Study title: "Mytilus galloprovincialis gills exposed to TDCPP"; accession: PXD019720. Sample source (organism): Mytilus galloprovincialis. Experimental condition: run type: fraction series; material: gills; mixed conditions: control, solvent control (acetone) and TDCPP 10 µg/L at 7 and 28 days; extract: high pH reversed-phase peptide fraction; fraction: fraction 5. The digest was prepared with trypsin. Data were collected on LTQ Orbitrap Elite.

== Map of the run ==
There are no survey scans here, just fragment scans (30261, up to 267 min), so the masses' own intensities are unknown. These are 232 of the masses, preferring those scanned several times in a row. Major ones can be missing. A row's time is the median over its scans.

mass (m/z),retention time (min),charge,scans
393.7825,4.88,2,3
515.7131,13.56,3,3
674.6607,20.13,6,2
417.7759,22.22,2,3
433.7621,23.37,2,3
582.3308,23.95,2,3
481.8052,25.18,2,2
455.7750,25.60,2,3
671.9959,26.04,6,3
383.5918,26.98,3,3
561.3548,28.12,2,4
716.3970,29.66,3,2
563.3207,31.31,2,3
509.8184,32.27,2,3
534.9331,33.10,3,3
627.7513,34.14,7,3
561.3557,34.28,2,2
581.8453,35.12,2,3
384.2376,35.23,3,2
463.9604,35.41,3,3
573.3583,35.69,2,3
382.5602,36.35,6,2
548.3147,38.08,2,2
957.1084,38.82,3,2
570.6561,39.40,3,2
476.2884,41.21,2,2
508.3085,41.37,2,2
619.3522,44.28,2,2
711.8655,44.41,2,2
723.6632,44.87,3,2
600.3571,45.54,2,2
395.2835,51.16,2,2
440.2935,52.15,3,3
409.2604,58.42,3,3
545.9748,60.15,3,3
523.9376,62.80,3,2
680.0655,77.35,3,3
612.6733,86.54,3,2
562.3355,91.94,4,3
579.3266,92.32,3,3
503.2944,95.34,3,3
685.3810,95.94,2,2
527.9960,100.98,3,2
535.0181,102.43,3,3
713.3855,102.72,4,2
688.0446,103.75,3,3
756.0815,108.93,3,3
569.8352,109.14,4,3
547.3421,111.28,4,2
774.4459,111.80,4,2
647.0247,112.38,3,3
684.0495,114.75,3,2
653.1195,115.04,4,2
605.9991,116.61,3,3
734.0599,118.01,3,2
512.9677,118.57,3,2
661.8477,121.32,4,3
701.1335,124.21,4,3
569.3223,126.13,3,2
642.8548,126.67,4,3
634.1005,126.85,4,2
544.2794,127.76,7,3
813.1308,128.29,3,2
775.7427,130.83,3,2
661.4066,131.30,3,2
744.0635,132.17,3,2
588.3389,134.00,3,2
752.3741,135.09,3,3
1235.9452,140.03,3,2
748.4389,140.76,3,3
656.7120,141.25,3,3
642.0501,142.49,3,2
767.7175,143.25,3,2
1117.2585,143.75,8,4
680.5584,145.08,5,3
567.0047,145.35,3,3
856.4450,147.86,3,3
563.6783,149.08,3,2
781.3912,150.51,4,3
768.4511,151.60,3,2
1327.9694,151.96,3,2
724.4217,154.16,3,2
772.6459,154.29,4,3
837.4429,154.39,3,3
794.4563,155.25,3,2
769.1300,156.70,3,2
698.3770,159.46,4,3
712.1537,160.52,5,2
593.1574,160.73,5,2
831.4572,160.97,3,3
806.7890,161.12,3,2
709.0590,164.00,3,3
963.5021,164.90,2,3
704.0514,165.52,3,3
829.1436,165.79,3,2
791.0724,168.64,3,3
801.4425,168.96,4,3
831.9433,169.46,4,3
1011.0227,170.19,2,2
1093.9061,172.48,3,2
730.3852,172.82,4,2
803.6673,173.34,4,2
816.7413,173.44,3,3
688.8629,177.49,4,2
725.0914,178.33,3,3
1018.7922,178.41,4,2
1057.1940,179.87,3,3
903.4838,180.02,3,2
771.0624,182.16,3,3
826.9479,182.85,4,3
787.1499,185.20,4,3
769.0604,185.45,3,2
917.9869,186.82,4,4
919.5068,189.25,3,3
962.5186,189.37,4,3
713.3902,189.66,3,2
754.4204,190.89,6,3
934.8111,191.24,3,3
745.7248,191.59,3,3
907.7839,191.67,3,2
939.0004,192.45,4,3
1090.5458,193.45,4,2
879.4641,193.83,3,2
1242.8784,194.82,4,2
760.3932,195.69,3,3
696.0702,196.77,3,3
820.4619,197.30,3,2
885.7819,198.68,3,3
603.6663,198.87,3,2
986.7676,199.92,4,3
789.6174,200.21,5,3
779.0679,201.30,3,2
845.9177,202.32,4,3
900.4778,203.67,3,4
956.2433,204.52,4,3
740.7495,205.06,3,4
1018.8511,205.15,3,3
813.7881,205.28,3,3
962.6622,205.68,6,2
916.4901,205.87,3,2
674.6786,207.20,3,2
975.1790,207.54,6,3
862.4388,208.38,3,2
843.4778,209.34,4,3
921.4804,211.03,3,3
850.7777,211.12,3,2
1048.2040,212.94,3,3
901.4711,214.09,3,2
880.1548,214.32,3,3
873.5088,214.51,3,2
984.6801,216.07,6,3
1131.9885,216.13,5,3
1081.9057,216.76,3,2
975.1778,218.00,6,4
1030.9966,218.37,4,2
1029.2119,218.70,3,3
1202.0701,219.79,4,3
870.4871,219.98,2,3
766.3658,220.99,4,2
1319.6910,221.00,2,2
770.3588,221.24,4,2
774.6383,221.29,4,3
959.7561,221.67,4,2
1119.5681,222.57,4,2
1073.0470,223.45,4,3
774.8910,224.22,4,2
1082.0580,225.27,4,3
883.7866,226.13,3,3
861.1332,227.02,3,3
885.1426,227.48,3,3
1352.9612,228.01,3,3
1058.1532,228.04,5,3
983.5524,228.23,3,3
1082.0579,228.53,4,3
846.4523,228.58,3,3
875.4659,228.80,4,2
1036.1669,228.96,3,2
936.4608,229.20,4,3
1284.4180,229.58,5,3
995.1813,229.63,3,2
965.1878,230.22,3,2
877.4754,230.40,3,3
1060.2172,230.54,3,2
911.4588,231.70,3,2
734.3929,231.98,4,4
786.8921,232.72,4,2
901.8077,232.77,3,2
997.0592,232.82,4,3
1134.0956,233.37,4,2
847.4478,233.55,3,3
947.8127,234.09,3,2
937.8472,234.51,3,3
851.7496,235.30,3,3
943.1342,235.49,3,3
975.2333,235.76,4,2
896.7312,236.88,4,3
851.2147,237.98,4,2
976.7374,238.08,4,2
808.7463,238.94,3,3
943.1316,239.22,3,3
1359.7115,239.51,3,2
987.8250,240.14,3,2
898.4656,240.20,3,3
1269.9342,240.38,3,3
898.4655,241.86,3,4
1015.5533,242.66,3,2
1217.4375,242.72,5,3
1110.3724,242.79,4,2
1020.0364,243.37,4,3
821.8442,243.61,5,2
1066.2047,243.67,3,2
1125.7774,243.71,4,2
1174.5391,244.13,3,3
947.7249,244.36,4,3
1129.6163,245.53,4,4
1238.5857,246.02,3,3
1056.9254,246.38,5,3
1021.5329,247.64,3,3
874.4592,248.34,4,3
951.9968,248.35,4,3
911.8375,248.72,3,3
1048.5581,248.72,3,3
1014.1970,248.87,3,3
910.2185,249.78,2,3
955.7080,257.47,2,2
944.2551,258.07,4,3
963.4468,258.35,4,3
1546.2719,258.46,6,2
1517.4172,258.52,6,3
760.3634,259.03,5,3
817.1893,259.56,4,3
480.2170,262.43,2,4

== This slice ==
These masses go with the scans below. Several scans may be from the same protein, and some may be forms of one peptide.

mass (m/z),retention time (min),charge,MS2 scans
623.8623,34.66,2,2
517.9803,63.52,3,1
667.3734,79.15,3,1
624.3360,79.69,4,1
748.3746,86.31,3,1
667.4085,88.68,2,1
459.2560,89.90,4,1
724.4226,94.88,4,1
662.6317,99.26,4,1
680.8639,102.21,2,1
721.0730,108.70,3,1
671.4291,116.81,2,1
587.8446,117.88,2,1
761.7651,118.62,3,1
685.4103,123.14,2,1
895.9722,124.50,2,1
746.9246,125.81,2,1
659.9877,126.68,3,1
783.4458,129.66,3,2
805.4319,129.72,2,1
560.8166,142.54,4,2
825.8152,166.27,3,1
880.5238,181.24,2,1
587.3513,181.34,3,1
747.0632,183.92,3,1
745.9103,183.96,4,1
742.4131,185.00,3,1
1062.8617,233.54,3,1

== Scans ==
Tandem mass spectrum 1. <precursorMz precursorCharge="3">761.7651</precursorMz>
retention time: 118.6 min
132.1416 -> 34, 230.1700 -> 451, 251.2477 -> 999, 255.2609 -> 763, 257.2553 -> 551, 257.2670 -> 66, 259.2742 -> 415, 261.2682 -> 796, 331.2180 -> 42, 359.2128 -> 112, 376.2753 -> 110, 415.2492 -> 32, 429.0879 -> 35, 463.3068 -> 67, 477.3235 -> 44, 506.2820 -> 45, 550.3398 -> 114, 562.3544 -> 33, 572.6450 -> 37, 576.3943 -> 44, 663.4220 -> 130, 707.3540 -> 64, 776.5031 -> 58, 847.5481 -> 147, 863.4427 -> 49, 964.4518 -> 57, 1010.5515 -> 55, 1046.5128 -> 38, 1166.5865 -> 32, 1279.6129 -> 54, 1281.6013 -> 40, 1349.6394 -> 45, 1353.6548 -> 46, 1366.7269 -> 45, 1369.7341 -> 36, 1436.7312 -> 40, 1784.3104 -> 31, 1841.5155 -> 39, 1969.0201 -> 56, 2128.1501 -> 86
Fragment matches:
whole tag: 230.1700
a1: 331.2180
b1: 359.2128
y1: 376.2753
y2: 463.3068
b2: 506.2820
y3: 550.3398
y4: 663.4220
b4: 707.3540
y5: 776.5031
y6: 847.5481
b6: 964.4518
b8: 1436.7312
Candidates: {"(+229.16)-EFSNQEK(+229.16)DAILSSK(+229.16)": 0.99}
From: WD repeat-containing protein 63 (MGAL_10B057139, A0A8B6FPZ4)

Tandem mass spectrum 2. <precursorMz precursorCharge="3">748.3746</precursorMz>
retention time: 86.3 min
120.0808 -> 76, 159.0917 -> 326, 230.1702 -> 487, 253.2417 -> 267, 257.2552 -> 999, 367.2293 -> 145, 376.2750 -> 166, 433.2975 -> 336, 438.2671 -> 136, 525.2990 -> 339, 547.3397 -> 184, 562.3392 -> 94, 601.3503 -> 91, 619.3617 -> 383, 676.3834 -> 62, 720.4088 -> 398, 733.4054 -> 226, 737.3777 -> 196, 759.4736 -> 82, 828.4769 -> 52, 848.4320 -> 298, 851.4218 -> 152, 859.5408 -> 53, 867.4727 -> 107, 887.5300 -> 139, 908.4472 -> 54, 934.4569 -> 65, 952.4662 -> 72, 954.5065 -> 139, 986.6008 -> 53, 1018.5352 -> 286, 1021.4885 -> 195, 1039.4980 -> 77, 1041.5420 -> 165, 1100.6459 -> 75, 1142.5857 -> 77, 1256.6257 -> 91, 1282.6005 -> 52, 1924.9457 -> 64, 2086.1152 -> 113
Fragment matches:
imm W: 159.0917
whole tag: 230.1702
b1: 367.2293
y1: 376.2750
y2: 433.2975
b2: 438.2671
b3: 525.2990
y3: 547.3397
y4: 676.3834
y5: 733.4054
b5: 737.3777
y6: 848.4320
b6: 851.4218
b7-H2O: 934.4569
b7: 952.4662
y8: 1018.5352
b8-H2O: 1021.4885
b8: 1039.4980
b10: 1282.6005
Candidates: {"(+229.16)-HASPDNTSWGIDGENGK(+229.16)": 0.99}
From: T-complex protein 1 subunit gamma (MGAL_10B045518, A0A8B6E7D7)

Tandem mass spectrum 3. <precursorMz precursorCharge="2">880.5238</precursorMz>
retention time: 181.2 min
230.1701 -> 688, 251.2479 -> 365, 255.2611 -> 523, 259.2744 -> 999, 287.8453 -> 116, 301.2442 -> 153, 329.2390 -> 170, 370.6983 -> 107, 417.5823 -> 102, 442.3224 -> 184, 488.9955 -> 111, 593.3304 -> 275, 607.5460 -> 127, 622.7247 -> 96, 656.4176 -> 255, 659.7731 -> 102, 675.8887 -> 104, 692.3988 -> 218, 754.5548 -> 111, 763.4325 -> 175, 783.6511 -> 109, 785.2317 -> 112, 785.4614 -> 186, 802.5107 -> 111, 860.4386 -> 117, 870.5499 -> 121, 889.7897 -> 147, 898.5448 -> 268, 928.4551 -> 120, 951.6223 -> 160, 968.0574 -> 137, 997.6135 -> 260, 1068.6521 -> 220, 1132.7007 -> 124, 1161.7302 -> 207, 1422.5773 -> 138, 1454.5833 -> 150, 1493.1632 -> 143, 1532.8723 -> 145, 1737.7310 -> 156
Fragment matches:
whole tag: 230.1701
a1: 301.2442
b1: 329.2390
b2: 442.3224
y3: 593.3304
b4: 656.4176
y4: 692.3988
y5: 763.4325
b5: 785.4614
a6: 870.5499
b6: 898.5448
b7: 997.6135
b8: 1068.6521
Candidates: {"(+229.16)-VLVDELVAVGC(+57.02)K(+229.16)": 0.99}
From: MIB/HERC2 domain-containing protein (MGAL_10B074151, A0A8B6D8A7)

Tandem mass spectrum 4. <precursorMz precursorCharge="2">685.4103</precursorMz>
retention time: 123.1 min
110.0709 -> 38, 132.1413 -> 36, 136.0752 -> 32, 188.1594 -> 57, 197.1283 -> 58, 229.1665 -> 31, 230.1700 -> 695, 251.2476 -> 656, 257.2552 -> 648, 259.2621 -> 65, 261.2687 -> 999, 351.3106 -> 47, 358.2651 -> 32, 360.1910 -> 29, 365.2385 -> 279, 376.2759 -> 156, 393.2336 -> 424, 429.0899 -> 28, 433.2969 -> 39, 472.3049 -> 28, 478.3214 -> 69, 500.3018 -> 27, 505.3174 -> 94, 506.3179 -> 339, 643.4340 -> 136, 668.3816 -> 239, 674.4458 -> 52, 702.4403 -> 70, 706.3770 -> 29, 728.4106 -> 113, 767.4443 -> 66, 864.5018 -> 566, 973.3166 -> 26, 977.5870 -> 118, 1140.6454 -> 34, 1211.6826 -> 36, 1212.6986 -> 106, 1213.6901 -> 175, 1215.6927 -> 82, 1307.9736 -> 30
Fragment matches:
imm Y: 136.0752
whole tag: 230.1700
y1-H2O: 358.2651
PVY internal: 360.1910
a1: 365.2385
y1: 376.2759
b1: 393.2336
a2: 478.3214
y2: 505.3174
b2: 506.3179
y3: 668.3816
a4: 674.4458
b4: 702.4403
y4: 767.4443
y5: 864.5018
y6: 977.5870
Candidates: {"(+229.16)-YLPVYEK(+229.16)": 0.99}
From: Glutathione S-transferase alpha (J7IAK1)

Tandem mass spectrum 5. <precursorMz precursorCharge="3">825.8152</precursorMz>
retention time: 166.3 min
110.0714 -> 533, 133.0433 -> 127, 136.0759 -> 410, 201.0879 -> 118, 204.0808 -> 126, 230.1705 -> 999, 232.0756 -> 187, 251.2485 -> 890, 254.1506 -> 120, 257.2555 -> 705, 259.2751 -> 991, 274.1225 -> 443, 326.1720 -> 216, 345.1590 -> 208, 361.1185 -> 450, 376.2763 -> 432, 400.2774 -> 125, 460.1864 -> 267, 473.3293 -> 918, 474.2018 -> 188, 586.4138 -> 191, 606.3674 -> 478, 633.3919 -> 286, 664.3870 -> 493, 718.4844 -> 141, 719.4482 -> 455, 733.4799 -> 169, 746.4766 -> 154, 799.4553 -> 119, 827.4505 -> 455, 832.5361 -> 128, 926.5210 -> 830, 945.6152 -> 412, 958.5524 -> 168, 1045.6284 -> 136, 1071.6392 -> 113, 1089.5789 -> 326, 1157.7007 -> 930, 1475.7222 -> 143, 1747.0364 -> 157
Fragment matches:
imm C(cam): 133.0433
whole tag: 230.1705
b2: 274.1225
PDL internal: 326.1720
b3: 345.1590
C(+57.02)AE internal: 361.1185
y1: 376.2763
C(+57.02)AEV internal: 460.1864
b4: 474.2018
y3: 606.3674
QFK(+229.16) internal: 633.3919
y4: 719.4482
IQFK(+229.16) internal: 746.4766
y5: 832.5361
y6: 945.6152
y8: 1157.7007
Candidates: {"IC(+57.02)AEVIQFK(+229.16)PDLIITEK(+229.16)": 0.99}
From: T-complex protein 1 subunit gamma (MGAL_10B045518, A0A8B6E7D7)

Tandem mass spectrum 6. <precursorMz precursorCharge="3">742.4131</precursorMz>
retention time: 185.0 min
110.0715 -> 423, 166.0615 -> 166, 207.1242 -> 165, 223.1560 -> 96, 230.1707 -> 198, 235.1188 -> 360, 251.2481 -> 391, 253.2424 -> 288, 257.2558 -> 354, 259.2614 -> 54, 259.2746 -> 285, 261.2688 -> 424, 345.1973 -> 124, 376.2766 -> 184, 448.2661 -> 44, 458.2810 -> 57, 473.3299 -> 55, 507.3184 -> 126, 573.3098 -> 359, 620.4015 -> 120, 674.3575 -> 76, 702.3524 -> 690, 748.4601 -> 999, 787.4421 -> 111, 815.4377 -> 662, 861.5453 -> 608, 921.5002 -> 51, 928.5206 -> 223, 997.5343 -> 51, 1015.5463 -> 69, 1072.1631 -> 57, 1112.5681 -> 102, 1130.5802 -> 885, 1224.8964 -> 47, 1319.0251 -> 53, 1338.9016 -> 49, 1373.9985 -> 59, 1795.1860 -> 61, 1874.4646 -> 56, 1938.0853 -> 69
Fragment matches:
imm H: 110.0715
PH-CO internal: 207.1242
whole tag: 230.1707
PH internal: 235.1188
b1: 345.1973
y1: 376.2766
b2: 458.2810
y2: 507.3184
b3: 573.3098
y3: 620.4015
a4: 674.3575
b4: 702.3524
y5: 748.4601
a5: 787.4421
b5: 815.4377
y6: 861.5453
b6: 928.5206
b7-H2O: 997.5343
b7: 1015.5463
b8-H2O: 1112.5681
b8: 1130.5802
Candidates: {"(+229.16)-DLDEILSDPHIGALMK(+229.16)": 0.99}
From: MAGUK p55 subfamily member 6 (MGAL_10B005294, A0A8B6DCW7)

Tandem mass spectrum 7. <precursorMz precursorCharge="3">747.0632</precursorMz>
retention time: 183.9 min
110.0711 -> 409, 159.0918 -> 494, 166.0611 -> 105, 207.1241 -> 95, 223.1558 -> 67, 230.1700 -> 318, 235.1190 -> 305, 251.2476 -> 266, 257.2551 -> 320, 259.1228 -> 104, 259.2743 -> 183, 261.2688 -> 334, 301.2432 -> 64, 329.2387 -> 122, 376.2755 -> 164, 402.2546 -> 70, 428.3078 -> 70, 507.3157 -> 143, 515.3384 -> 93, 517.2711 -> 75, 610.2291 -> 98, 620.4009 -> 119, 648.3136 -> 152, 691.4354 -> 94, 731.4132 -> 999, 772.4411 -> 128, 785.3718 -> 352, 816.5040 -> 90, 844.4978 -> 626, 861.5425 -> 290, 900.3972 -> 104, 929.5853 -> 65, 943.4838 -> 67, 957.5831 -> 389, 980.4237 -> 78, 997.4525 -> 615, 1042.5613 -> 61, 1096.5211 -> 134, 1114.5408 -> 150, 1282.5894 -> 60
Fragment matches:
imm H: 110.0711
imm W: 159.0918
whole tag: 230.1700
b2: 402.2546
b3: 515.3384
y4: 517.2711
PDHME internal: 610.2291
y5: 648.3136
b5: 731.4132
y6: 785.3718
a6: 816.5040
b6: 844.4978
y7: 900.3972
a7: 929.5853
b7: 957.5831
y8-NH3: 980.4237
y8: 997.4525
y9: 1096.5211
y10: 1282.5894
Candidates: {"(+229.16)-ATITDLLWVPDHMEVNR": 0.99}
From: WD repeat-containing protein 63 (MGAL_10B057139, A0A8B6FPZ4)

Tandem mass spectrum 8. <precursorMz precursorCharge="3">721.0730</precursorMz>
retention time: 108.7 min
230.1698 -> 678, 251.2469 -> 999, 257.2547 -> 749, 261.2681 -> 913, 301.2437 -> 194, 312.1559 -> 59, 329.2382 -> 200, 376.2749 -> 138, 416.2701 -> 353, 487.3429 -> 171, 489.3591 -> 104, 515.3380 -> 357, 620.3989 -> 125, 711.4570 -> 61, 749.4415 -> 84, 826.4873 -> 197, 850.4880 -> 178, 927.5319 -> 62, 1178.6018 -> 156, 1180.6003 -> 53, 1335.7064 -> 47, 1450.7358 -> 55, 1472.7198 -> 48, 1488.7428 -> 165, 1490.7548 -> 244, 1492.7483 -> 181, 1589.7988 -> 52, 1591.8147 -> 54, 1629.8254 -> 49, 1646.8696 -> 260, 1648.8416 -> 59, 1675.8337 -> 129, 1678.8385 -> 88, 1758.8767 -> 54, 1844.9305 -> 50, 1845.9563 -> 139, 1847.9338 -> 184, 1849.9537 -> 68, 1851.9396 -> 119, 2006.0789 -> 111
Fragment matches:
whole tag: 230.1698
a1: 301.2437
PVD internal: 312.1559
b1: 329.2382
y1: 376.2749
b2: 416.2701
a3: 487.3429
y2: 489.3591
b3: 515.3380
y3: 620.3989
b5: 711.4570
y4: 749.4415
b6: 826.4873
y5: 850.4880
b7: 927.5319
y12: 1646.8696
Candidates: {"(+229.16)-VSVPVDTNNRTEMLK(+229.16)": 0.99}
From: T-complex protein 1 subunit gamma (MGAL_10B045518, A0A8B6E7D7)

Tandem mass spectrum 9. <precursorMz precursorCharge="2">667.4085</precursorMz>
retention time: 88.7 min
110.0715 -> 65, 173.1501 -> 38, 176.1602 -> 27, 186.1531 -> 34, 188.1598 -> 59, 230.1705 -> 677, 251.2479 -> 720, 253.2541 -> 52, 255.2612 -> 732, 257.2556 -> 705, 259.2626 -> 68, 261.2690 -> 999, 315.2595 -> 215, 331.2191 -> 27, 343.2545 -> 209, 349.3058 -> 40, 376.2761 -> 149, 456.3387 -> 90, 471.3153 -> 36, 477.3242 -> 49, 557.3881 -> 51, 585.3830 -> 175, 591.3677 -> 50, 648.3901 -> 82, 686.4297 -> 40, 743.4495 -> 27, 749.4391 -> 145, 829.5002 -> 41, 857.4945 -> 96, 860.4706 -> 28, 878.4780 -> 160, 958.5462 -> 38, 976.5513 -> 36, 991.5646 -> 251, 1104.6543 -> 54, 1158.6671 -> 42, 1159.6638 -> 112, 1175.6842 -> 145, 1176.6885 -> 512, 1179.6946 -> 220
Fragment matches:
whole tag: 230.1705
a1: 315.2595
b1: 343.2545
y1: 376.2761
b2: 456.3387
y2: 477.3242
a3: 557.3881
b3: 585.3830
y3: 591.3677
y4: 648.3901
b4: 686.4297
b5: 743.4495
y5: 749.4391
a6: 829.5002
b6: 857.4945
y6-H2O: 860.4706
y6: 878.4780
b7: 958.5462
y7: 991.5646
Candidates: {"(+229.16)-ILETGNTK(+229.16)": 0.99}
From: Glutathione S-transferase alpha (J7IAK1)

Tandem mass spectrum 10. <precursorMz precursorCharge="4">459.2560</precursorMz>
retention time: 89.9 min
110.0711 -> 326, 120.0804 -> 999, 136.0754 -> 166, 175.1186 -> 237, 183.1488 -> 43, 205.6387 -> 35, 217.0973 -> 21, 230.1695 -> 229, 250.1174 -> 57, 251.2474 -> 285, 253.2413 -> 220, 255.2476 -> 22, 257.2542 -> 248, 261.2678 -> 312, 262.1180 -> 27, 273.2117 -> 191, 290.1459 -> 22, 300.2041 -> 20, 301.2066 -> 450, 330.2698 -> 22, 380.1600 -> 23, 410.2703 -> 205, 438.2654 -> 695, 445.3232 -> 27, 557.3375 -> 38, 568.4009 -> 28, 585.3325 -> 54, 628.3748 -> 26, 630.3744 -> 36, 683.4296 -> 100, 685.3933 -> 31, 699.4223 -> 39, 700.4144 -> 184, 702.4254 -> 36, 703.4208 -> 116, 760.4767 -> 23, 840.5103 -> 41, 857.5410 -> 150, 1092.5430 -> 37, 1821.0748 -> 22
Fragment matches:
imm H: 110.0711
imm F: 120.0804
imm Y: 136.0754
y1: 175.1186
whole tag: 230.1695
FN internal: 262.1180
a1: 273.2117
y2: 290.1459
b1: 301.2066
a2: 410.2703
b2: 438.2654
a3: 557.3375
PLK(+229.16) internal: 568.4009
b3: 585.3325
y3-NH3: 630.3744
DPLK(+229.16) internal: 683.4296
y5-NH3: 840.5103
y5: 857.5410
Candidates: {"(+229.16)-AHFNYDPLK(+229.16)DR": 0.99}
From: MAGUK p55 subfamily member 6 (MGAL_10B005294, A0A8B6DCW7)

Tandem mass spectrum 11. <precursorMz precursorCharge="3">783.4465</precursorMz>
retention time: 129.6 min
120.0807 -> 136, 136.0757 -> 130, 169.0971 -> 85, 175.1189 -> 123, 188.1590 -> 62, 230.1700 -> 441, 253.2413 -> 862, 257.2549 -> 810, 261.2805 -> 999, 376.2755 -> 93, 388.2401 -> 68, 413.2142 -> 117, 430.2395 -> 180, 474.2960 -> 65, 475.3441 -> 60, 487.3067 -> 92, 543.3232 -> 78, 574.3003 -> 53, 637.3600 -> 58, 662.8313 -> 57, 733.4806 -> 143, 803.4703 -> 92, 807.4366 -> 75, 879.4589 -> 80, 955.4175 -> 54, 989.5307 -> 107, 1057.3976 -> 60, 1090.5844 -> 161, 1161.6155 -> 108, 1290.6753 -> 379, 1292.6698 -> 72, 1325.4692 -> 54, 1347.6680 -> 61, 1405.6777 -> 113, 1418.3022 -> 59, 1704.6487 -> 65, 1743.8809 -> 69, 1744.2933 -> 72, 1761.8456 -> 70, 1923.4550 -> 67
Fragment matches:
imm F: 120.0807
y1: 175.1189
whole tag: 230.1700
b2: 388.2401
y4-NH3: 413.2142
y4: 430.2395
b3: 487.3067
y5: 543.3232
y7: 803.4703
y9: 989.5307
y10: 1090.5844
y11: 1161.6155
y12: 1290.6753
y13: 1405.6777
Candidates: {"(+229.16)-TGVVK(+229.16)DEATGELFIPASR": 0.99}
From: Partner of Y14 and mago (MGAL_10B008683, A0A8B6GZU1)

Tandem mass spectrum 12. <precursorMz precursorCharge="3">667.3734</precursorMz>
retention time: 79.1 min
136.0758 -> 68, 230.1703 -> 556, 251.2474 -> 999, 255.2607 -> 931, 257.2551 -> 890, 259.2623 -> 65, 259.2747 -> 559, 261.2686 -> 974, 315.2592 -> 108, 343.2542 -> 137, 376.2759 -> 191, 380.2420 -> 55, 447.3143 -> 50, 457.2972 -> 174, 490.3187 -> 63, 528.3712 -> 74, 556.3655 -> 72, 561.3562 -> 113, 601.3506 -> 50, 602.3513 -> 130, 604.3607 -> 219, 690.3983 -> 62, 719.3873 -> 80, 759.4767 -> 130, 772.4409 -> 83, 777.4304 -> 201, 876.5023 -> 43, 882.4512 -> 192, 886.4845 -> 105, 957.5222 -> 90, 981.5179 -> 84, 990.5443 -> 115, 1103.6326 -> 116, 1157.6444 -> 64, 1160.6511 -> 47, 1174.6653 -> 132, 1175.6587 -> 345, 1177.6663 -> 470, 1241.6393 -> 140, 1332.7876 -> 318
Fragment matches:
imm Y: 136.0758
whole tag: 230.1703
y1: 376.2759
b3²⁺: 380.2420
y2: 490.3187
y3: 604.3607
y4: 719.3873
b3: 759.4767
y5: 882.4512
y6: 981.5179
y8: 1241.6393
Candidates: {"(+229.16)-GK(+229.16)DPYVYDNNK(+229.16)": 0.90}
From: Uncharacterized protein (MGAL_10B012551, A0A8B6H523)
Probably co-isolated: (+229.16)-LNVSENAK(+229.16), charge 2, m/z 666.90; its peaks: y2 447.3143, b2 457.2972, b3 556.3655, y3 561.3562, y4 690.3983, b5 772.4409, y5 777.4304, y6 876.5023, b6 886.4845, b7 957.5222, y7 990.5443

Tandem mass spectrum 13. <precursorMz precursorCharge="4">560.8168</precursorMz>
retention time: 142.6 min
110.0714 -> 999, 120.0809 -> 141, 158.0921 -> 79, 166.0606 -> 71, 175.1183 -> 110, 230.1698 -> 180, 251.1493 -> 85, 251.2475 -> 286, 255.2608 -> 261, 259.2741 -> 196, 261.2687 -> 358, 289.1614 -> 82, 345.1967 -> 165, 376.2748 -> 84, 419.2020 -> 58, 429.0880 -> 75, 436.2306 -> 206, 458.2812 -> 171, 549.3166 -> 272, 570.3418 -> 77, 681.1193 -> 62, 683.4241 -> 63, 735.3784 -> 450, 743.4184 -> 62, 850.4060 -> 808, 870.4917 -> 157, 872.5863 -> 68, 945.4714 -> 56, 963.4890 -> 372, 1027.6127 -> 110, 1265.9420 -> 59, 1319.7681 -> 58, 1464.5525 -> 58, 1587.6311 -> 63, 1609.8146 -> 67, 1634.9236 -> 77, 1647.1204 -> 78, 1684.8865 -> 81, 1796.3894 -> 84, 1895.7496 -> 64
Fragment matches:
imm H: 110.0714
imm F: 120.0809
y1-NH3: 158.0921
y1: 175.1183
whole tag: 230.1698
IH internal: 251.1493
y3: 289.1614
b1: 345.1967
y4-NH3: 419.2020
y4: 436.2306
b2: 458.2812
y5: 549.3166
PK(+229.16)D internal: 570.3418
LPK(+229.16)D internal: 683.4241
y7: 735.3784
y8: 850.4060
y9-H2O: 945.4714
y9: 963.4890
b5: 1027.6127
Candidates: {"(+229.16)-DLPK(+229.16)DIHLDGELFGGR": 0.99}
From: Solute carrier family 66 member 2 (MGAL_10B059205, A0A8B6E042)

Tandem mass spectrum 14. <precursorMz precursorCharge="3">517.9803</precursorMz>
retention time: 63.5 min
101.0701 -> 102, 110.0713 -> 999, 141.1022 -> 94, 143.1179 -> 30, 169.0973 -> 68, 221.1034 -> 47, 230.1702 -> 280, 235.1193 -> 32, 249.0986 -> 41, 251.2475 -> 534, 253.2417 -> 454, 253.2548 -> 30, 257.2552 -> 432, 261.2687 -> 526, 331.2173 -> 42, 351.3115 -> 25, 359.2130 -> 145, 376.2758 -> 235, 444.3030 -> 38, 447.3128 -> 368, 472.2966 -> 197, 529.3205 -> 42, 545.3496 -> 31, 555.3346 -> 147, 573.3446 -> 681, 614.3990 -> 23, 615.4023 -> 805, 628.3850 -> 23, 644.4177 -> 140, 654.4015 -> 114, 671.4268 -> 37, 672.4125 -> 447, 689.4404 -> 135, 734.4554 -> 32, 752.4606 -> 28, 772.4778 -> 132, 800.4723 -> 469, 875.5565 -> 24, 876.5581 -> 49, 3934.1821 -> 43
Fragment matches:
imm Q: 101.0701
imm H: 110.0713
PA-CO internal: 141.1022
PA internal: 169.0973
whole tag: 230.1702
HP internal: 235.1193
a1: 331.2173
b1: 359.2130
y1: 376.2758
a2: 444.3030
y2: 447.3128
b2: 472.2966
a3: 545.3496
b3-H2O: 555.3346
b3: 573.3446
y4: 615.4023
a4: 644.4177
b4-H2O: 654.4015
b4: 672.4125
y5: 752.4606
a5: 772.4778
b5: 800.4723
Candidates: {"(+229.16)-EITVQHPAAK(+229.16)": 0.99}
From: T-complex protein 1 subunit gamma (MGAL_10B045518, A0A8B6E7D7)

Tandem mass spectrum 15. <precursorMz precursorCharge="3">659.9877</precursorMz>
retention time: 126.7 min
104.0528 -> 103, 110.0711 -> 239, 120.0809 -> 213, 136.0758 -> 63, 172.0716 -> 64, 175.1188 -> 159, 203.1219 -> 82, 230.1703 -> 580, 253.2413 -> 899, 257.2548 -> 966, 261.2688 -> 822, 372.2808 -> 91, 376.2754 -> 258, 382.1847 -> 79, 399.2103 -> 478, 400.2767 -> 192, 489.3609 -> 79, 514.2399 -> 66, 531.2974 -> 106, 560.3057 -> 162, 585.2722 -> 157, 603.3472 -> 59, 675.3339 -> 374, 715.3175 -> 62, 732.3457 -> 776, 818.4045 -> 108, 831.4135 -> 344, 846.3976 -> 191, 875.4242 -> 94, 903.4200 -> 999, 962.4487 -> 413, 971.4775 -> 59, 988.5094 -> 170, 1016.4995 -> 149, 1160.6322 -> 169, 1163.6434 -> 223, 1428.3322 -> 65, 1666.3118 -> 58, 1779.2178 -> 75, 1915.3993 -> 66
Fragment matches:
imm M: 104.0528
imm H: 110.0711
imm F: 120.0809
GN internal: 172.0716
y1: 175.1188
whole tag: 230.1703
a2: 372.2808
y3-NH3: 382.1847
y3: 399.2103
b2: 400.2767
y4: 514.2399
b3: 560.3057
y5: 585.2722
b4: 675.3339
y6-NH3: 715.3175
b5: 732.3457
a6: 818.4045
y7: 831.4135
b6: 846.3976
a7: 875.4242
b7: 903.4200
y8: 962.4487
a8: 988.5094
b8: 1016.4995
Candidates: {"(+229.16)-GLC(+57.02)DGNGIMVFADHSR": 0.99}
From: MORN repeat-containing protein 4 (MGAL_10B035086, A0A8B6GRF6)

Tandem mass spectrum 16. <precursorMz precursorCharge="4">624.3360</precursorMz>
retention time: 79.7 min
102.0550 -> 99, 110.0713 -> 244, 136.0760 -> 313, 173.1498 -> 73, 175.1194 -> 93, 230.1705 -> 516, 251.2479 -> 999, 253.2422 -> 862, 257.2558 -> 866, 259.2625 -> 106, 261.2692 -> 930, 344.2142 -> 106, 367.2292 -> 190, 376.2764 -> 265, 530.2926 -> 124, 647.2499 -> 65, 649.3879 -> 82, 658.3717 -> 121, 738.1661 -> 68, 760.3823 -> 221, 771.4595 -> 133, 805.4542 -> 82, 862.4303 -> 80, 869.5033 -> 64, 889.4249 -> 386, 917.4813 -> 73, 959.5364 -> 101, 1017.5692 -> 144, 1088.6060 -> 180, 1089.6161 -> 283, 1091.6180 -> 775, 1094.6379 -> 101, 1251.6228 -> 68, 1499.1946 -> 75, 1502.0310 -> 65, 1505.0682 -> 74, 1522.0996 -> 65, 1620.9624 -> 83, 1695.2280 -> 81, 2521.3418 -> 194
Fragment matches:
imm E: 102.0550
imm H: 110.0713
imm Y: 136.0760
whole tag: 230.1705
b1: 367.2292
y1: 376.2764
b2: 530.2926
y3: 649.3879
b4: 760.3823
b5: 889.4249
Candidates: {"(+229.16)-HYTEEVAANDK(+229.16)EC(+57.02)IK(+229.16)": 0.90}
From: Proteasome subunit alpha type (MGAL_10B051070, A0A8B6HUT7)

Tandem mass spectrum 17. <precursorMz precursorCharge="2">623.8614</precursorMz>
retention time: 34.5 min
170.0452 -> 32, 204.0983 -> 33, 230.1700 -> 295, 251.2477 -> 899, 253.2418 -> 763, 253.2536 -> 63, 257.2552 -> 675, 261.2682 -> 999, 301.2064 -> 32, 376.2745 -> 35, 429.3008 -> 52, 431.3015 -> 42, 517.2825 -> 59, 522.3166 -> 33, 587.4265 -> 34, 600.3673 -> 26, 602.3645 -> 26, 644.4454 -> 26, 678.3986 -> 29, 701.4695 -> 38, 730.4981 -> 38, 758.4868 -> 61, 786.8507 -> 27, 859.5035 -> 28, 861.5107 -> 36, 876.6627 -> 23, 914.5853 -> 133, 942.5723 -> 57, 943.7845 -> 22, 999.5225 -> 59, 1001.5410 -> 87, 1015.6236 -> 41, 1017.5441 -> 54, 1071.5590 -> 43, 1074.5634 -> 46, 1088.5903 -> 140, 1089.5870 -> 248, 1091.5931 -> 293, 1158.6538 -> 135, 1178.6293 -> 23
Fragment matches:
y2: 204.0983
whole tag: 230.1700
b7²⁺: 522.3166
b1: 587.4265
b2: 644.4454
b3: 701.4695
a4: 730.4981
b4: 758.4868
a6: 914.5853
b6: 942.5723
Candidates: {"(+229.16)-K(+229.16)GGGPSTNA": 0.90}
From: a variant or close relative of Uncharacterized protein (MGAL_10B012551, A0A8B6H523)

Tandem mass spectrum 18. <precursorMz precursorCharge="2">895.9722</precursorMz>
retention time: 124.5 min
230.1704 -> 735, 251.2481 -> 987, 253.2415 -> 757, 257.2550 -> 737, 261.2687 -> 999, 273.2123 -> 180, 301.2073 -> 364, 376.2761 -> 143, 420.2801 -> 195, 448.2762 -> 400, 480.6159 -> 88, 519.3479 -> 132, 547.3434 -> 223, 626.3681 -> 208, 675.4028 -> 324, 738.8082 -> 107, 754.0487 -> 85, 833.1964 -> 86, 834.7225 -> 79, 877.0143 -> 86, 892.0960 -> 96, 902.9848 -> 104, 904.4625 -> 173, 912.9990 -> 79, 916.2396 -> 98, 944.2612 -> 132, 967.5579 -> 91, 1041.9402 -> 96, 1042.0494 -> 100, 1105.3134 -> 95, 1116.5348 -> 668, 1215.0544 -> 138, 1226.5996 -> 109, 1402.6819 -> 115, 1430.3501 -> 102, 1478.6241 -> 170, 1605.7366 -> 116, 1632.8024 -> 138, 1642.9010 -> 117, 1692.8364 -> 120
Fragment matches:
whole tag: 230.1704
a1: 273.2123
b1: 301.2073
y1: 376.2761
a2: 420.2801
b2: 448.2762
a3: 519.3479
b3: 547.3434
y3: 626.3681
b4: 675.4028
y5: 904.4625
y7: 1116.5348
y8-H2O: 1226.5996
Candidates: {"(+229.16)-AFVQPDYDYSK(+229.16)": 0.99}
From: MAGUK p55 subfamily member 6 (MGAL_10B005294, A0A8B6DCW7)

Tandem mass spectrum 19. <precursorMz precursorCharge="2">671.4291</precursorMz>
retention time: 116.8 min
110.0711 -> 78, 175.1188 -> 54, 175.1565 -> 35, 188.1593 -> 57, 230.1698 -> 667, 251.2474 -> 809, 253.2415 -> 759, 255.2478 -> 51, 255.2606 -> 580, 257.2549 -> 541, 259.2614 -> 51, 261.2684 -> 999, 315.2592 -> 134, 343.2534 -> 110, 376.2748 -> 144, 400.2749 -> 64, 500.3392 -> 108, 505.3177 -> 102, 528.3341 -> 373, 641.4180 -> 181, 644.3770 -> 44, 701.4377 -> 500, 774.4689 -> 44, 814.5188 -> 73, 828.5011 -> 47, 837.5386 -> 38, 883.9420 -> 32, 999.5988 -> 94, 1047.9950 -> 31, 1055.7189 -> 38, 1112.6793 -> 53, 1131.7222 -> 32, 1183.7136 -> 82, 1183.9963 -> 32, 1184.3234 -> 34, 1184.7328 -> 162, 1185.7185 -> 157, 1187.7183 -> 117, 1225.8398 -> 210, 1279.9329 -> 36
Fragment matches:
whole tag: 230.1698
a1: 315.2592
b1: 343.2534
y1: 376.2748
b2: 400.2749
a3: 500.3392
y2: 505.3177
b3: 528.3341
b4: 641.4180
y4: 701.4377
y5: 814.5188
b6: 837.5386
y7: 999.5988
Candidates: {"(+229.16)-IGQLPVEK(+229.16)": 0.99}
From: Solute carrier family 66 member 2 (MGAL_10B059205, A0A8B6E042)

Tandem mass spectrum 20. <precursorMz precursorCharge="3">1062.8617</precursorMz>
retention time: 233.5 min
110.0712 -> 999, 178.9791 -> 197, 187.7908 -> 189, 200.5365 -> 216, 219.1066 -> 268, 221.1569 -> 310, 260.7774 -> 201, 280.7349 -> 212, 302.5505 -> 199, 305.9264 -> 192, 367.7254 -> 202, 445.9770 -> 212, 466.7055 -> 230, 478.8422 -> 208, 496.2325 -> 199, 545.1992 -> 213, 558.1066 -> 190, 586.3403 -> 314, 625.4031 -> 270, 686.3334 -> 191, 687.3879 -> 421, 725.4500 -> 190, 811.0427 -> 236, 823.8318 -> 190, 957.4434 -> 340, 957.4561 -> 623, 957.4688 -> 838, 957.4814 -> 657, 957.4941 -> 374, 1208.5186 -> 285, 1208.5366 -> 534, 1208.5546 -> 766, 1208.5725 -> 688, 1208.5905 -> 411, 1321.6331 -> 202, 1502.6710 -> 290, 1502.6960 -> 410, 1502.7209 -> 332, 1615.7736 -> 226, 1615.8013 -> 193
Fragment matches:
imm H: 110.0712
b4: 586.3403
b5: 687.3879
y7: 957.4688
b10: 1208.5546
b11: 1321.6331
y12: 1502.6960
y13: 1615.7736
Candidates: {"(+229.16)-DAGLTFSDGDILHILTSEDPNWWQAR": 0.90}
From: MAGUK p55 subfamily member 6 (MGAL_10B005294, A0A8B6DCW7)

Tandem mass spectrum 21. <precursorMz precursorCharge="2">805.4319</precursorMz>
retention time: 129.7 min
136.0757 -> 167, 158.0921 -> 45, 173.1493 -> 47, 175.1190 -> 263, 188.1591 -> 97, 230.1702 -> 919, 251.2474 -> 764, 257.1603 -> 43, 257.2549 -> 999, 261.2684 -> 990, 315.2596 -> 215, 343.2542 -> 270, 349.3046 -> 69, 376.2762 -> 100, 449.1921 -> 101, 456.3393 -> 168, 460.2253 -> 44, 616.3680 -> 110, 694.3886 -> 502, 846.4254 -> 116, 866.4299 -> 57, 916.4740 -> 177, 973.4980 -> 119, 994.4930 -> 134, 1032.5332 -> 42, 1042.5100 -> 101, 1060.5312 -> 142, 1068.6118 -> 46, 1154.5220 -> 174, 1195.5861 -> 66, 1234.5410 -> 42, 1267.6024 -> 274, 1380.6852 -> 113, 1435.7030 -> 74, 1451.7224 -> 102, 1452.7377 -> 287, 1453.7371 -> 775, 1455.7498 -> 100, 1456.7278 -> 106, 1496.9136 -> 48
Fragment matches:
imm Y: 136.0757
y1-NH3: 158.0921
y1: 175.1190
whole tag: 230.1702
y2-NH3: 257.1603
a1: 315.2596
b1: 343.2542
b2: 456.3393
b3: 616.3680
y6: 694.3886
y8: 866.4299
b6: 916.4740
b7: 973.4980
y9: 994.4930
a8: 1032.5332
b8-H2O: 1042.5100
b8: 1060.5312
y10: 1154.5220
y11: 1267.6024
Candidates: {"(+229.16)-LLC(+57.02)QGDGSYLVR": 0.99}
From: Beta-chimaerin (MGAL_10B043909, A0A8B6GY58)

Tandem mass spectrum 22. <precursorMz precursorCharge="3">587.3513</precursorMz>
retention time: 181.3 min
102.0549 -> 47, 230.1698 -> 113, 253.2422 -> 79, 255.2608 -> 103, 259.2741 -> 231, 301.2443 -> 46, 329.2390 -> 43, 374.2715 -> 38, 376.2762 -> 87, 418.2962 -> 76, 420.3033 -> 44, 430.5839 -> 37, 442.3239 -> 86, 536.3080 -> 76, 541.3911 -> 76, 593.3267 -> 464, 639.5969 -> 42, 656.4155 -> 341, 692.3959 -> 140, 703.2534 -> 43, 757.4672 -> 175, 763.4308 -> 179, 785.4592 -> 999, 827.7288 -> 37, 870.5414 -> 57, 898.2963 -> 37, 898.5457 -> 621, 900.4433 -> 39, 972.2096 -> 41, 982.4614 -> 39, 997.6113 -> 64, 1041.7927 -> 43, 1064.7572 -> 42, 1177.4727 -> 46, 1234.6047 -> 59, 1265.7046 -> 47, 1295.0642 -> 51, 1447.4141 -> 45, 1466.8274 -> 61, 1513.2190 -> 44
The same neutral mass as scan 3, at another charge and at about the same time. The peaks in common include scan 3's b2, b4, b5, b6, b7, y3, y4 and y5.
Fragment matches:
imm E: 102.0549
whole tag: 230.1698
a1: 301.2443
b1: 329.2390
y1: 376.2762
b2: 442.3239
y2: 536.3080
b3: 541.3911
y3: 593.3267
b4: 656.4155
y4: 692.3959
a5: 757.4672
y5: 763.4308
b5: 785.4592
b6: 898.5457
b7: 997.6113
Candidates: {"(+229.16)-VLVDELVAVGC(+57.02)K(+229.16)": 0.99}
From: MIB/HERC2 domain-containing protein (MGAL_10B074151, A0A8B6D8A7)

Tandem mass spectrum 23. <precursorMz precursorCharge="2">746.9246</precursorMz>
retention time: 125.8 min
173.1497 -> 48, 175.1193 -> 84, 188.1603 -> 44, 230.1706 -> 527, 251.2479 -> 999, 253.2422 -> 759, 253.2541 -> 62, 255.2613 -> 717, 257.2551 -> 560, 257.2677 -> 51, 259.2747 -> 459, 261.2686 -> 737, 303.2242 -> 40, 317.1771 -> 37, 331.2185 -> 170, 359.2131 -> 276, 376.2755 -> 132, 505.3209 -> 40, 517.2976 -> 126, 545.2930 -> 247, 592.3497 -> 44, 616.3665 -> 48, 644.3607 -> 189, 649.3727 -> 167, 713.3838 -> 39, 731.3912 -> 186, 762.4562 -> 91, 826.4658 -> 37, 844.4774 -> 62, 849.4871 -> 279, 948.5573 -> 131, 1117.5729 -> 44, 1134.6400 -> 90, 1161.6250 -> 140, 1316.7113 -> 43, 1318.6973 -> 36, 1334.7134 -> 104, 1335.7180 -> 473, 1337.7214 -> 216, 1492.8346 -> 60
Fragment matches:
whole tag: 230.1706
a1: 331.2185
b1: 359.2131
y1: 376.2755
y2: 505.3209
a2: 517.2976
b2: 545.2930
y3: 592.3497
a3: 616.3665
b3: 644.3607
y4: 649.3727
b4-H2O: 713.3838
b4: 731.3912
y5: 762.4562
b5-H2O: 826.4658
b5: 844.4774
y6: 849.4871
y7: 948.5573
b8: 1117.5729
y8: 1134.6400
prec: 1492.8346
Candidates: {"(+229.16)-EWVSLGSEK(+229.16)": 0.99}
From: WD repeat-containing protein 63 (MGAL_10B057139, A0A8B6FPZ4)

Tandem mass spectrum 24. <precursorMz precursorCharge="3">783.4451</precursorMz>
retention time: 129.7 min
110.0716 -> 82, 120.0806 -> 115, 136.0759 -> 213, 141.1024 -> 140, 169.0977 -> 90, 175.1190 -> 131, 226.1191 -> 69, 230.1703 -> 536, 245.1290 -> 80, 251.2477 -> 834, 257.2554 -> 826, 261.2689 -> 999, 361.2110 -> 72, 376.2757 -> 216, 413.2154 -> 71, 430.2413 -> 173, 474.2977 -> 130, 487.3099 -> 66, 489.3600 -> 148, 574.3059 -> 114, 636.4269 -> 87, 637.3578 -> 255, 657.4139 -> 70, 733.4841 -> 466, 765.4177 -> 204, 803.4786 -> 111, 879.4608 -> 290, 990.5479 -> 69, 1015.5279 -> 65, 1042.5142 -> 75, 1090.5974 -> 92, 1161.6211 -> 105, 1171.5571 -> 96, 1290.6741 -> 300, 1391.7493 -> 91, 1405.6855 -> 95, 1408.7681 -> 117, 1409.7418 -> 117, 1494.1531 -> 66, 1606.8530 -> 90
Same precursor as scan 11 and at about the same time. Recurring here: that scan's b3, y1, y4, y7, y10, y11, y12 and y13.
Fragment matches:
imm F: 120.0806
y1: 175.1190
whole tag: 230.1703
y2-NH3: 245.1290
y4-NH3: 413.2154
y4: 430.2413
b3: 487.3099
y7: 803.4786
y10: 1090.5974
y11: 1161.6211
y12: 1290.6741
y13: 1405.6855
Candidates: {"(+229.16)-TGVVK(+229.16)DEATGELFIPASR": 0.90}
From: Partner of Y14 and mago (MGAL_10B008683, A0A8B6GZU1)

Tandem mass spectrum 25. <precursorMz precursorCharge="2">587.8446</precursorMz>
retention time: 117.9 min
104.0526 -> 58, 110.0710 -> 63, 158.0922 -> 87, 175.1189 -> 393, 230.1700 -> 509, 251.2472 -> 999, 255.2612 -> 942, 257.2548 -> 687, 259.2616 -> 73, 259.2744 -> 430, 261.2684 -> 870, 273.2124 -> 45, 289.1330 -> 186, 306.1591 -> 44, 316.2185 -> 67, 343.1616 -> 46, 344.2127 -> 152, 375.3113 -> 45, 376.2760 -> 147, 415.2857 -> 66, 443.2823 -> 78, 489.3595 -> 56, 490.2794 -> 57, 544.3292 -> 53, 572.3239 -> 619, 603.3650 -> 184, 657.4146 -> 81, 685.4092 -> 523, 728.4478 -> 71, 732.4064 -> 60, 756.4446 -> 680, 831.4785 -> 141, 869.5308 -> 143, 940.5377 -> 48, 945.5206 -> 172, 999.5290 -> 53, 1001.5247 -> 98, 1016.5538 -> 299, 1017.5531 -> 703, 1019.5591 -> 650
Fragment matches:
imm M: 104.0526
y1-NH3: 158.0922
y1: 175.1189
whole tag: 230.1700
y2-NH3: 289.1330
y2: 306.1591
a1: 316.2185
b1: 344.2127
a2: 415.2857
b2: 443.2823
y4: 490.2794
a3: 544.3292
b3: 572.3239
y5: 603.3650
a4: 657.4146
b4: 685.4092
a5: 728.4478
y6: 732.4064
b5: 756.4446
y7: 831.4785
b6: 869.5308
Candidates: {"(+229.16)-NVELAIMR": 0.99}
From: Proteasome subunit alpha type (MGAL_10B051070, A0A8B6HUT7)

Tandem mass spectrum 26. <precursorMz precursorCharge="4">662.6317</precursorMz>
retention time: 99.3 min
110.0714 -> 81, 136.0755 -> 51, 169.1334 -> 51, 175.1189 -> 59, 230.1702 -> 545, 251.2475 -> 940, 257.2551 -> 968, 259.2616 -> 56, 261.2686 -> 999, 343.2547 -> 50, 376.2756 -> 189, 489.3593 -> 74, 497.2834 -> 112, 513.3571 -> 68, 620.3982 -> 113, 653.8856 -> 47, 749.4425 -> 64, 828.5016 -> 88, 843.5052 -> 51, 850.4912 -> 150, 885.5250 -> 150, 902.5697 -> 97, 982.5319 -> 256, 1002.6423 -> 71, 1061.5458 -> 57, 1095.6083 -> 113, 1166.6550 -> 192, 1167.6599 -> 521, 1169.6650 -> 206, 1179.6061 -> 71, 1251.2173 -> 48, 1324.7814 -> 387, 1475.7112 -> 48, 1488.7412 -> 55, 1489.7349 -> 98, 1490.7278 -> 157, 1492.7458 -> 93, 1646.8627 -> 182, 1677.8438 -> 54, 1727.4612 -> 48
Compared with scan 8, the neutral mass is about 486.30 Da heavier. Recurring here: that scan's y1, y2, y3, y4, y5 and y12. Moved by the same mass: scan 8's b2 to 902.5697 (b4 here).
Fragment matches:
whole tag: 230.1702
y1: 376.2756
y2: 489.3593
y3: 620.3982
y4: 749.4425
y5: 850.4912
b4: 902.5697
y12: 1646.8627
Candidates: {"(+229.16)-EK(+229.16)VSVPVDTNNRTEMLK(+229.16)": 0.90}
From: T-complex protein 1 subunit gamma (MGAL_10B045518, A0A8B6E7D7)

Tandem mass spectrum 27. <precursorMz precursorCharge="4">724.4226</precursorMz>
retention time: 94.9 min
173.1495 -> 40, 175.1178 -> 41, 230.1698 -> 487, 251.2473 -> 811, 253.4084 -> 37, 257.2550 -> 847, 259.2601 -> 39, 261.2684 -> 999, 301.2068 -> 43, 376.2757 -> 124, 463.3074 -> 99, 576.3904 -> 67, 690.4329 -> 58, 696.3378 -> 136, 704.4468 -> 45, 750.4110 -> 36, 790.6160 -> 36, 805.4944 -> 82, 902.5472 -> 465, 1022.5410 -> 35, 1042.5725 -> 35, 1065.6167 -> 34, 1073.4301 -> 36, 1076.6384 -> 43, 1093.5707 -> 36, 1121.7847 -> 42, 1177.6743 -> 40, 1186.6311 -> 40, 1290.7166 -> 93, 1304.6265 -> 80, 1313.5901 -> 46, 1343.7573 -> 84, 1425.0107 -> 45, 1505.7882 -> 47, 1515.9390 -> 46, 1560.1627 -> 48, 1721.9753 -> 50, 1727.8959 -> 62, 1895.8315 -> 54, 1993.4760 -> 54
Fragment matches:
whole tag: 230.1698
b1: 301.2068
y1: 376.2757
y2: 463.3074
y3: 576.3904
y4: 704.4468
y5: 805.4944
y6: 902.5472
y7: 1065.6167
b8: 1343.7573
Candidates: {"(+229.16)-AAVK(+229.16)EQEEEK(+229.16)YPTQLSK(+229.16)": 0.99}
From: WD40 repeat-containing protein SMU1 (MGAL_10B051320, A0A8B6H1G0)

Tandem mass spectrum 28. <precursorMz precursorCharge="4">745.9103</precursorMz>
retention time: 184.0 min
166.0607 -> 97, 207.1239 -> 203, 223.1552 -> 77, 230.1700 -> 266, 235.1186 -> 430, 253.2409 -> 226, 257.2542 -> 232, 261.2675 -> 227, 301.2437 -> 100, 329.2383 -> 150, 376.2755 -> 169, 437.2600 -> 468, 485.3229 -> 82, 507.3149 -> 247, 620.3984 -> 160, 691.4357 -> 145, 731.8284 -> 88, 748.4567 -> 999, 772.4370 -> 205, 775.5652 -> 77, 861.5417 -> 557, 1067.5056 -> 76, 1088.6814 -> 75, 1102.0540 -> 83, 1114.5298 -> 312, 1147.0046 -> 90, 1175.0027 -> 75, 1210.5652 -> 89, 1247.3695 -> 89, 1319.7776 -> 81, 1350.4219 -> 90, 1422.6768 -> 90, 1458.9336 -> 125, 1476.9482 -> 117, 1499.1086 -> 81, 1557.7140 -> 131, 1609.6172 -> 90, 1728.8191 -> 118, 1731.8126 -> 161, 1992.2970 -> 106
Compared with scan 6, the neutral mass is about 755.39 Da heavier. The peaks in common include scan 6's y1, y2, y3, y5 and y6.
Fragment matches:
whole tag: 230.1700
a1: 301.2437
b1: 329.2383
y1: 376.2755
b3: 485.3229
y2: 507.3149
y3: 620.3984
y4: 691.4357
y5: 748.4567
b6: 772.4370
y6: 861.5417
Candidates: {"(+229.16)-VVGTAN(+0.98)GRDLDEILSDPHIGALMK(+229.16)": 0.90}
From: MAGUK p55 subfamily member 6 (MGAL_10B005294, A0A8B6DCW7)

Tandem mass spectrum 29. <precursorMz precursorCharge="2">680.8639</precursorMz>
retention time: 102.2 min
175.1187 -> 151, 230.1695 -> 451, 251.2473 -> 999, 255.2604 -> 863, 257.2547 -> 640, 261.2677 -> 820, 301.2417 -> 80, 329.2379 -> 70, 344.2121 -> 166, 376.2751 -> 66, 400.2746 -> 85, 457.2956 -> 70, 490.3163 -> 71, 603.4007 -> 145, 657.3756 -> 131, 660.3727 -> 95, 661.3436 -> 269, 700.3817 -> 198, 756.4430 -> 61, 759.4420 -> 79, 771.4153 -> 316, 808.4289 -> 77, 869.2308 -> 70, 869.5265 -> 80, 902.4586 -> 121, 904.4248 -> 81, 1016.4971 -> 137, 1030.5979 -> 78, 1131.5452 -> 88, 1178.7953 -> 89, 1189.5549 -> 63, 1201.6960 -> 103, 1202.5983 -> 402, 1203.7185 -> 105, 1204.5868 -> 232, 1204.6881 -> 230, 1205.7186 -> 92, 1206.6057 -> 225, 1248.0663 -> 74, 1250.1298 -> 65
Fragment matches:
y1: 175.1187
whole tag: 230.1695
b1: 344.2121
b2: 457.2956
y6: 661.3436
b4: 700.3817
b5: 771.4153
b6: 902.4586
y8: 904.4248
b7: 1016.4971
Candidates: {"(+229.16)-NLQDAMNVAR": 0.99}
From: T-complex protein 1 subunit gamma (MGAL_10B045518, A0A8B6E7D7)

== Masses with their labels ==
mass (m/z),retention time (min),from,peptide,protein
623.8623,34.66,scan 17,(+229.16)-K(+229.16)GGGPSTNA,a variant or close relative of Uncharacterized protein (A0A8B6H523)
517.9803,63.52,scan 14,(+229.16)-EITVQHPAAK(+229.16),T-complex protein 1 subunit gamma (A0A8B6E7D7)
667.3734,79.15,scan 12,(+229.16)-GK(+229.16)DPYVYDNNK(+229.16),Uncharacterized protein (A0A8B6H523)
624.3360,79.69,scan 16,(+229.16)-HYTEEVAANDK(+229.16)EC(+57.02)IK(+229.16),Proteasome subunit alpha type (A0A8B6HUT7)
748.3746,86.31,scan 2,(+229.16)-HASPDNTSWGIDGENGK(+229.16),T-complex protein 1 subunit gamma (A0A8B6E7D7)
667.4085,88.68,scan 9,(+229.16)-ILETGNTK(+229.16),Glutathione S-transferase alpha (J7IAK1)
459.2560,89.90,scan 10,(+229.16)-AHFNYDPLK(+229.16)DR,MAGUK p55 subfamily member 6 (A0A8B6DCW7)
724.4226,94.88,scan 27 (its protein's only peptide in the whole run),(+229.16)-AAVK(+229.16)EQEEEK(+229.16)YPTQLSK(+229.16),WD40 repeat-containing protein SMU1 (A0A8B6H1G0) (rests on one peptide)
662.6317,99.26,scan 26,(+229.16)-EK(+229.16)VSVPVDTNNRTEMLK(+229.16),T-complex protein 1 subunit gamma (A0A8B6E7D7)
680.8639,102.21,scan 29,(+229.16)-NLQDAMNVAR,T-complex protein 1 subunit gamma (A0A8B6E7D7)
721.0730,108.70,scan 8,(+229.16)-VSVPVDTNNRTEMLK(+229.16),T-complex protein 1 subunit gamma (A0A8B6E7D7)
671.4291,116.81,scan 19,(+229.16)-IGQLPVEK(+229.16),Solute carrier family 66 member 2 (A0A8B6E042)
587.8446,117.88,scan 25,(+229.16)-NVELAIMR,Proteasome subunit alpha type (A0A8B6HUT7)
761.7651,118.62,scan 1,(+229.16)-EFSNQEK(+229.16)DAILSSK(+229.16),WD repeat-containing protein 63 (A0A8B6FPZ4)
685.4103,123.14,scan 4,(+229.16)-YLPVYEK(+229.16),Glutathione S-transferase alpha (J7IAK1)
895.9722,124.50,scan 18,(+229.16)-AFVQPDYDYSK(+229.16),MAGUK p55 subfamily member 6 (A0A8B6DCW7)
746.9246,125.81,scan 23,(+229.16)-EWVSLGSEK(+229.16),WD repeat-containing protein 63 (A0A8B6FPZ4)
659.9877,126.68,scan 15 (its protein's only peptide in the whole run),(+229.16)-GLC(+57.02)DGNGIMVFADHSR,MORN repeat-containing protein 4 (A0A8B6GRF6) (rests on one peptide)
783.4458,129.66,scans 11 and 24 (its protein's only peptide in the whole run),(+229.16)-TGVVK(+229.16)DEATGELFIPASR,Partner of Y14 and mago (A0A8B6GZU1) (rests on one peptide)
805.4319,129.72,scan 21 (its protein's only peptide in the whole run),(+229.16)-LLC(+57.02)QGDGSYLVR,Beta-chimaerin (A0A8B6GY58) (rests on one peptide)
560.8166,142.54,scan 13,(+229.16)-DLPK(+229.16)DIHLDGELFGGR,Solute carrier family 66 member 2 (A0A8B6E042)
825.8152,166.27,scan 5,IC(+57.02)AEVIQFK(+229.16)PDLIITEK(+229.16),T-complex protein 1 subunit gamma (A0A8B6E7D7)
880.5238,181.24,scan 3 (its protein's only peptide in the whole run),(+229.16)-VLVDELVAVGC(+57.02)K(+229.16),MIB/HERC2 domain-containing protein (A0A8B6D8A7) (rests on one peptide)
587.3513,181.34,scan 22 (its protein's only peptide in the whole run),(+229.16)-VLVDELVAVGC(+57.02)K(+229.16),MIB/HERC2 domain-containing protein (A0A8B6D8A7) (rests on one peptide)
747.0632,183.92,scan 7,(+229.16)-ATITDLLWVPDHMEVNR,WD repeat-containing protein 63 (A0A8B6FPZ4)
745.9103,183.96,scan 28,(+229.16)-VVGTAN(+0.98)GRDLDEILSDPHIGALMK(+229.16),MAGUK p55 subfamily member 6 (A0A8B6DCW7)
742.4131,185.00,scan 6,(+229.16)-DLDEILSDPHIGALMK(+229.16),MAGUK p55 subfamily member 6 (A0A8B6DCW7)
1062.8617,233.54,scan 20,(+229.16)-DAGLTFSDGDILHILTSEDPNWWQAR,MAGUK p55 subfamily member 6 (A0A8B6DCW7)

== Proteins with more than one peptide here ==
- Scans 1, 7 and 23: 3 peptides of WD repeat-containing protein 63 (MGAL_10B057139, A0A8B6FPZ4). These scans cover residues 235-243, 337-350 and 553-569 of its 966 residues.
- Scans 2, 5, 8, 14, 26 and 29: 6 peptides of T-complex protein 1 subunit gamma (MGAL_10B045518, A0A8B6E7D7). These scans cover residues 58-67, 128-144, 268-284, 380-389 and 460-476 of its 540 residues.
- Scans 4 and 9: 2 peptides of Glutathione S-transferase alpha (J7IAK1). These scans cover residues 127-141 of its 216 residues.
- Scans 6, 10, 18, 20 and 28: 5 peptides of MAGUK p55 subfamily member 6 (MGAL_10B005294, A0A8B6DCW7). These scans cover residues 86-109, 238-248, 254-279 and 303-313 of its 569 residues.
- Scans 12 and 17: 2 peptides of Uncharacterized protein (MGAL_10B012551, A0A8B6H523) or of its close relatives.
- Scans 13 and 19: 2 peptides of Solute carrier family 66 member 2 (MGAL_10B059205, A0A8B6E042). These scans cover residues 471-478 and 547-562 of its 764 residues.
- Scans 16 and 25: 2 peptides of Proteasome subunit alpha type (MGAL_10B051070, A0A8B6HUT7). These scans cover residues 177-191 and 207-214 of its 249 residues.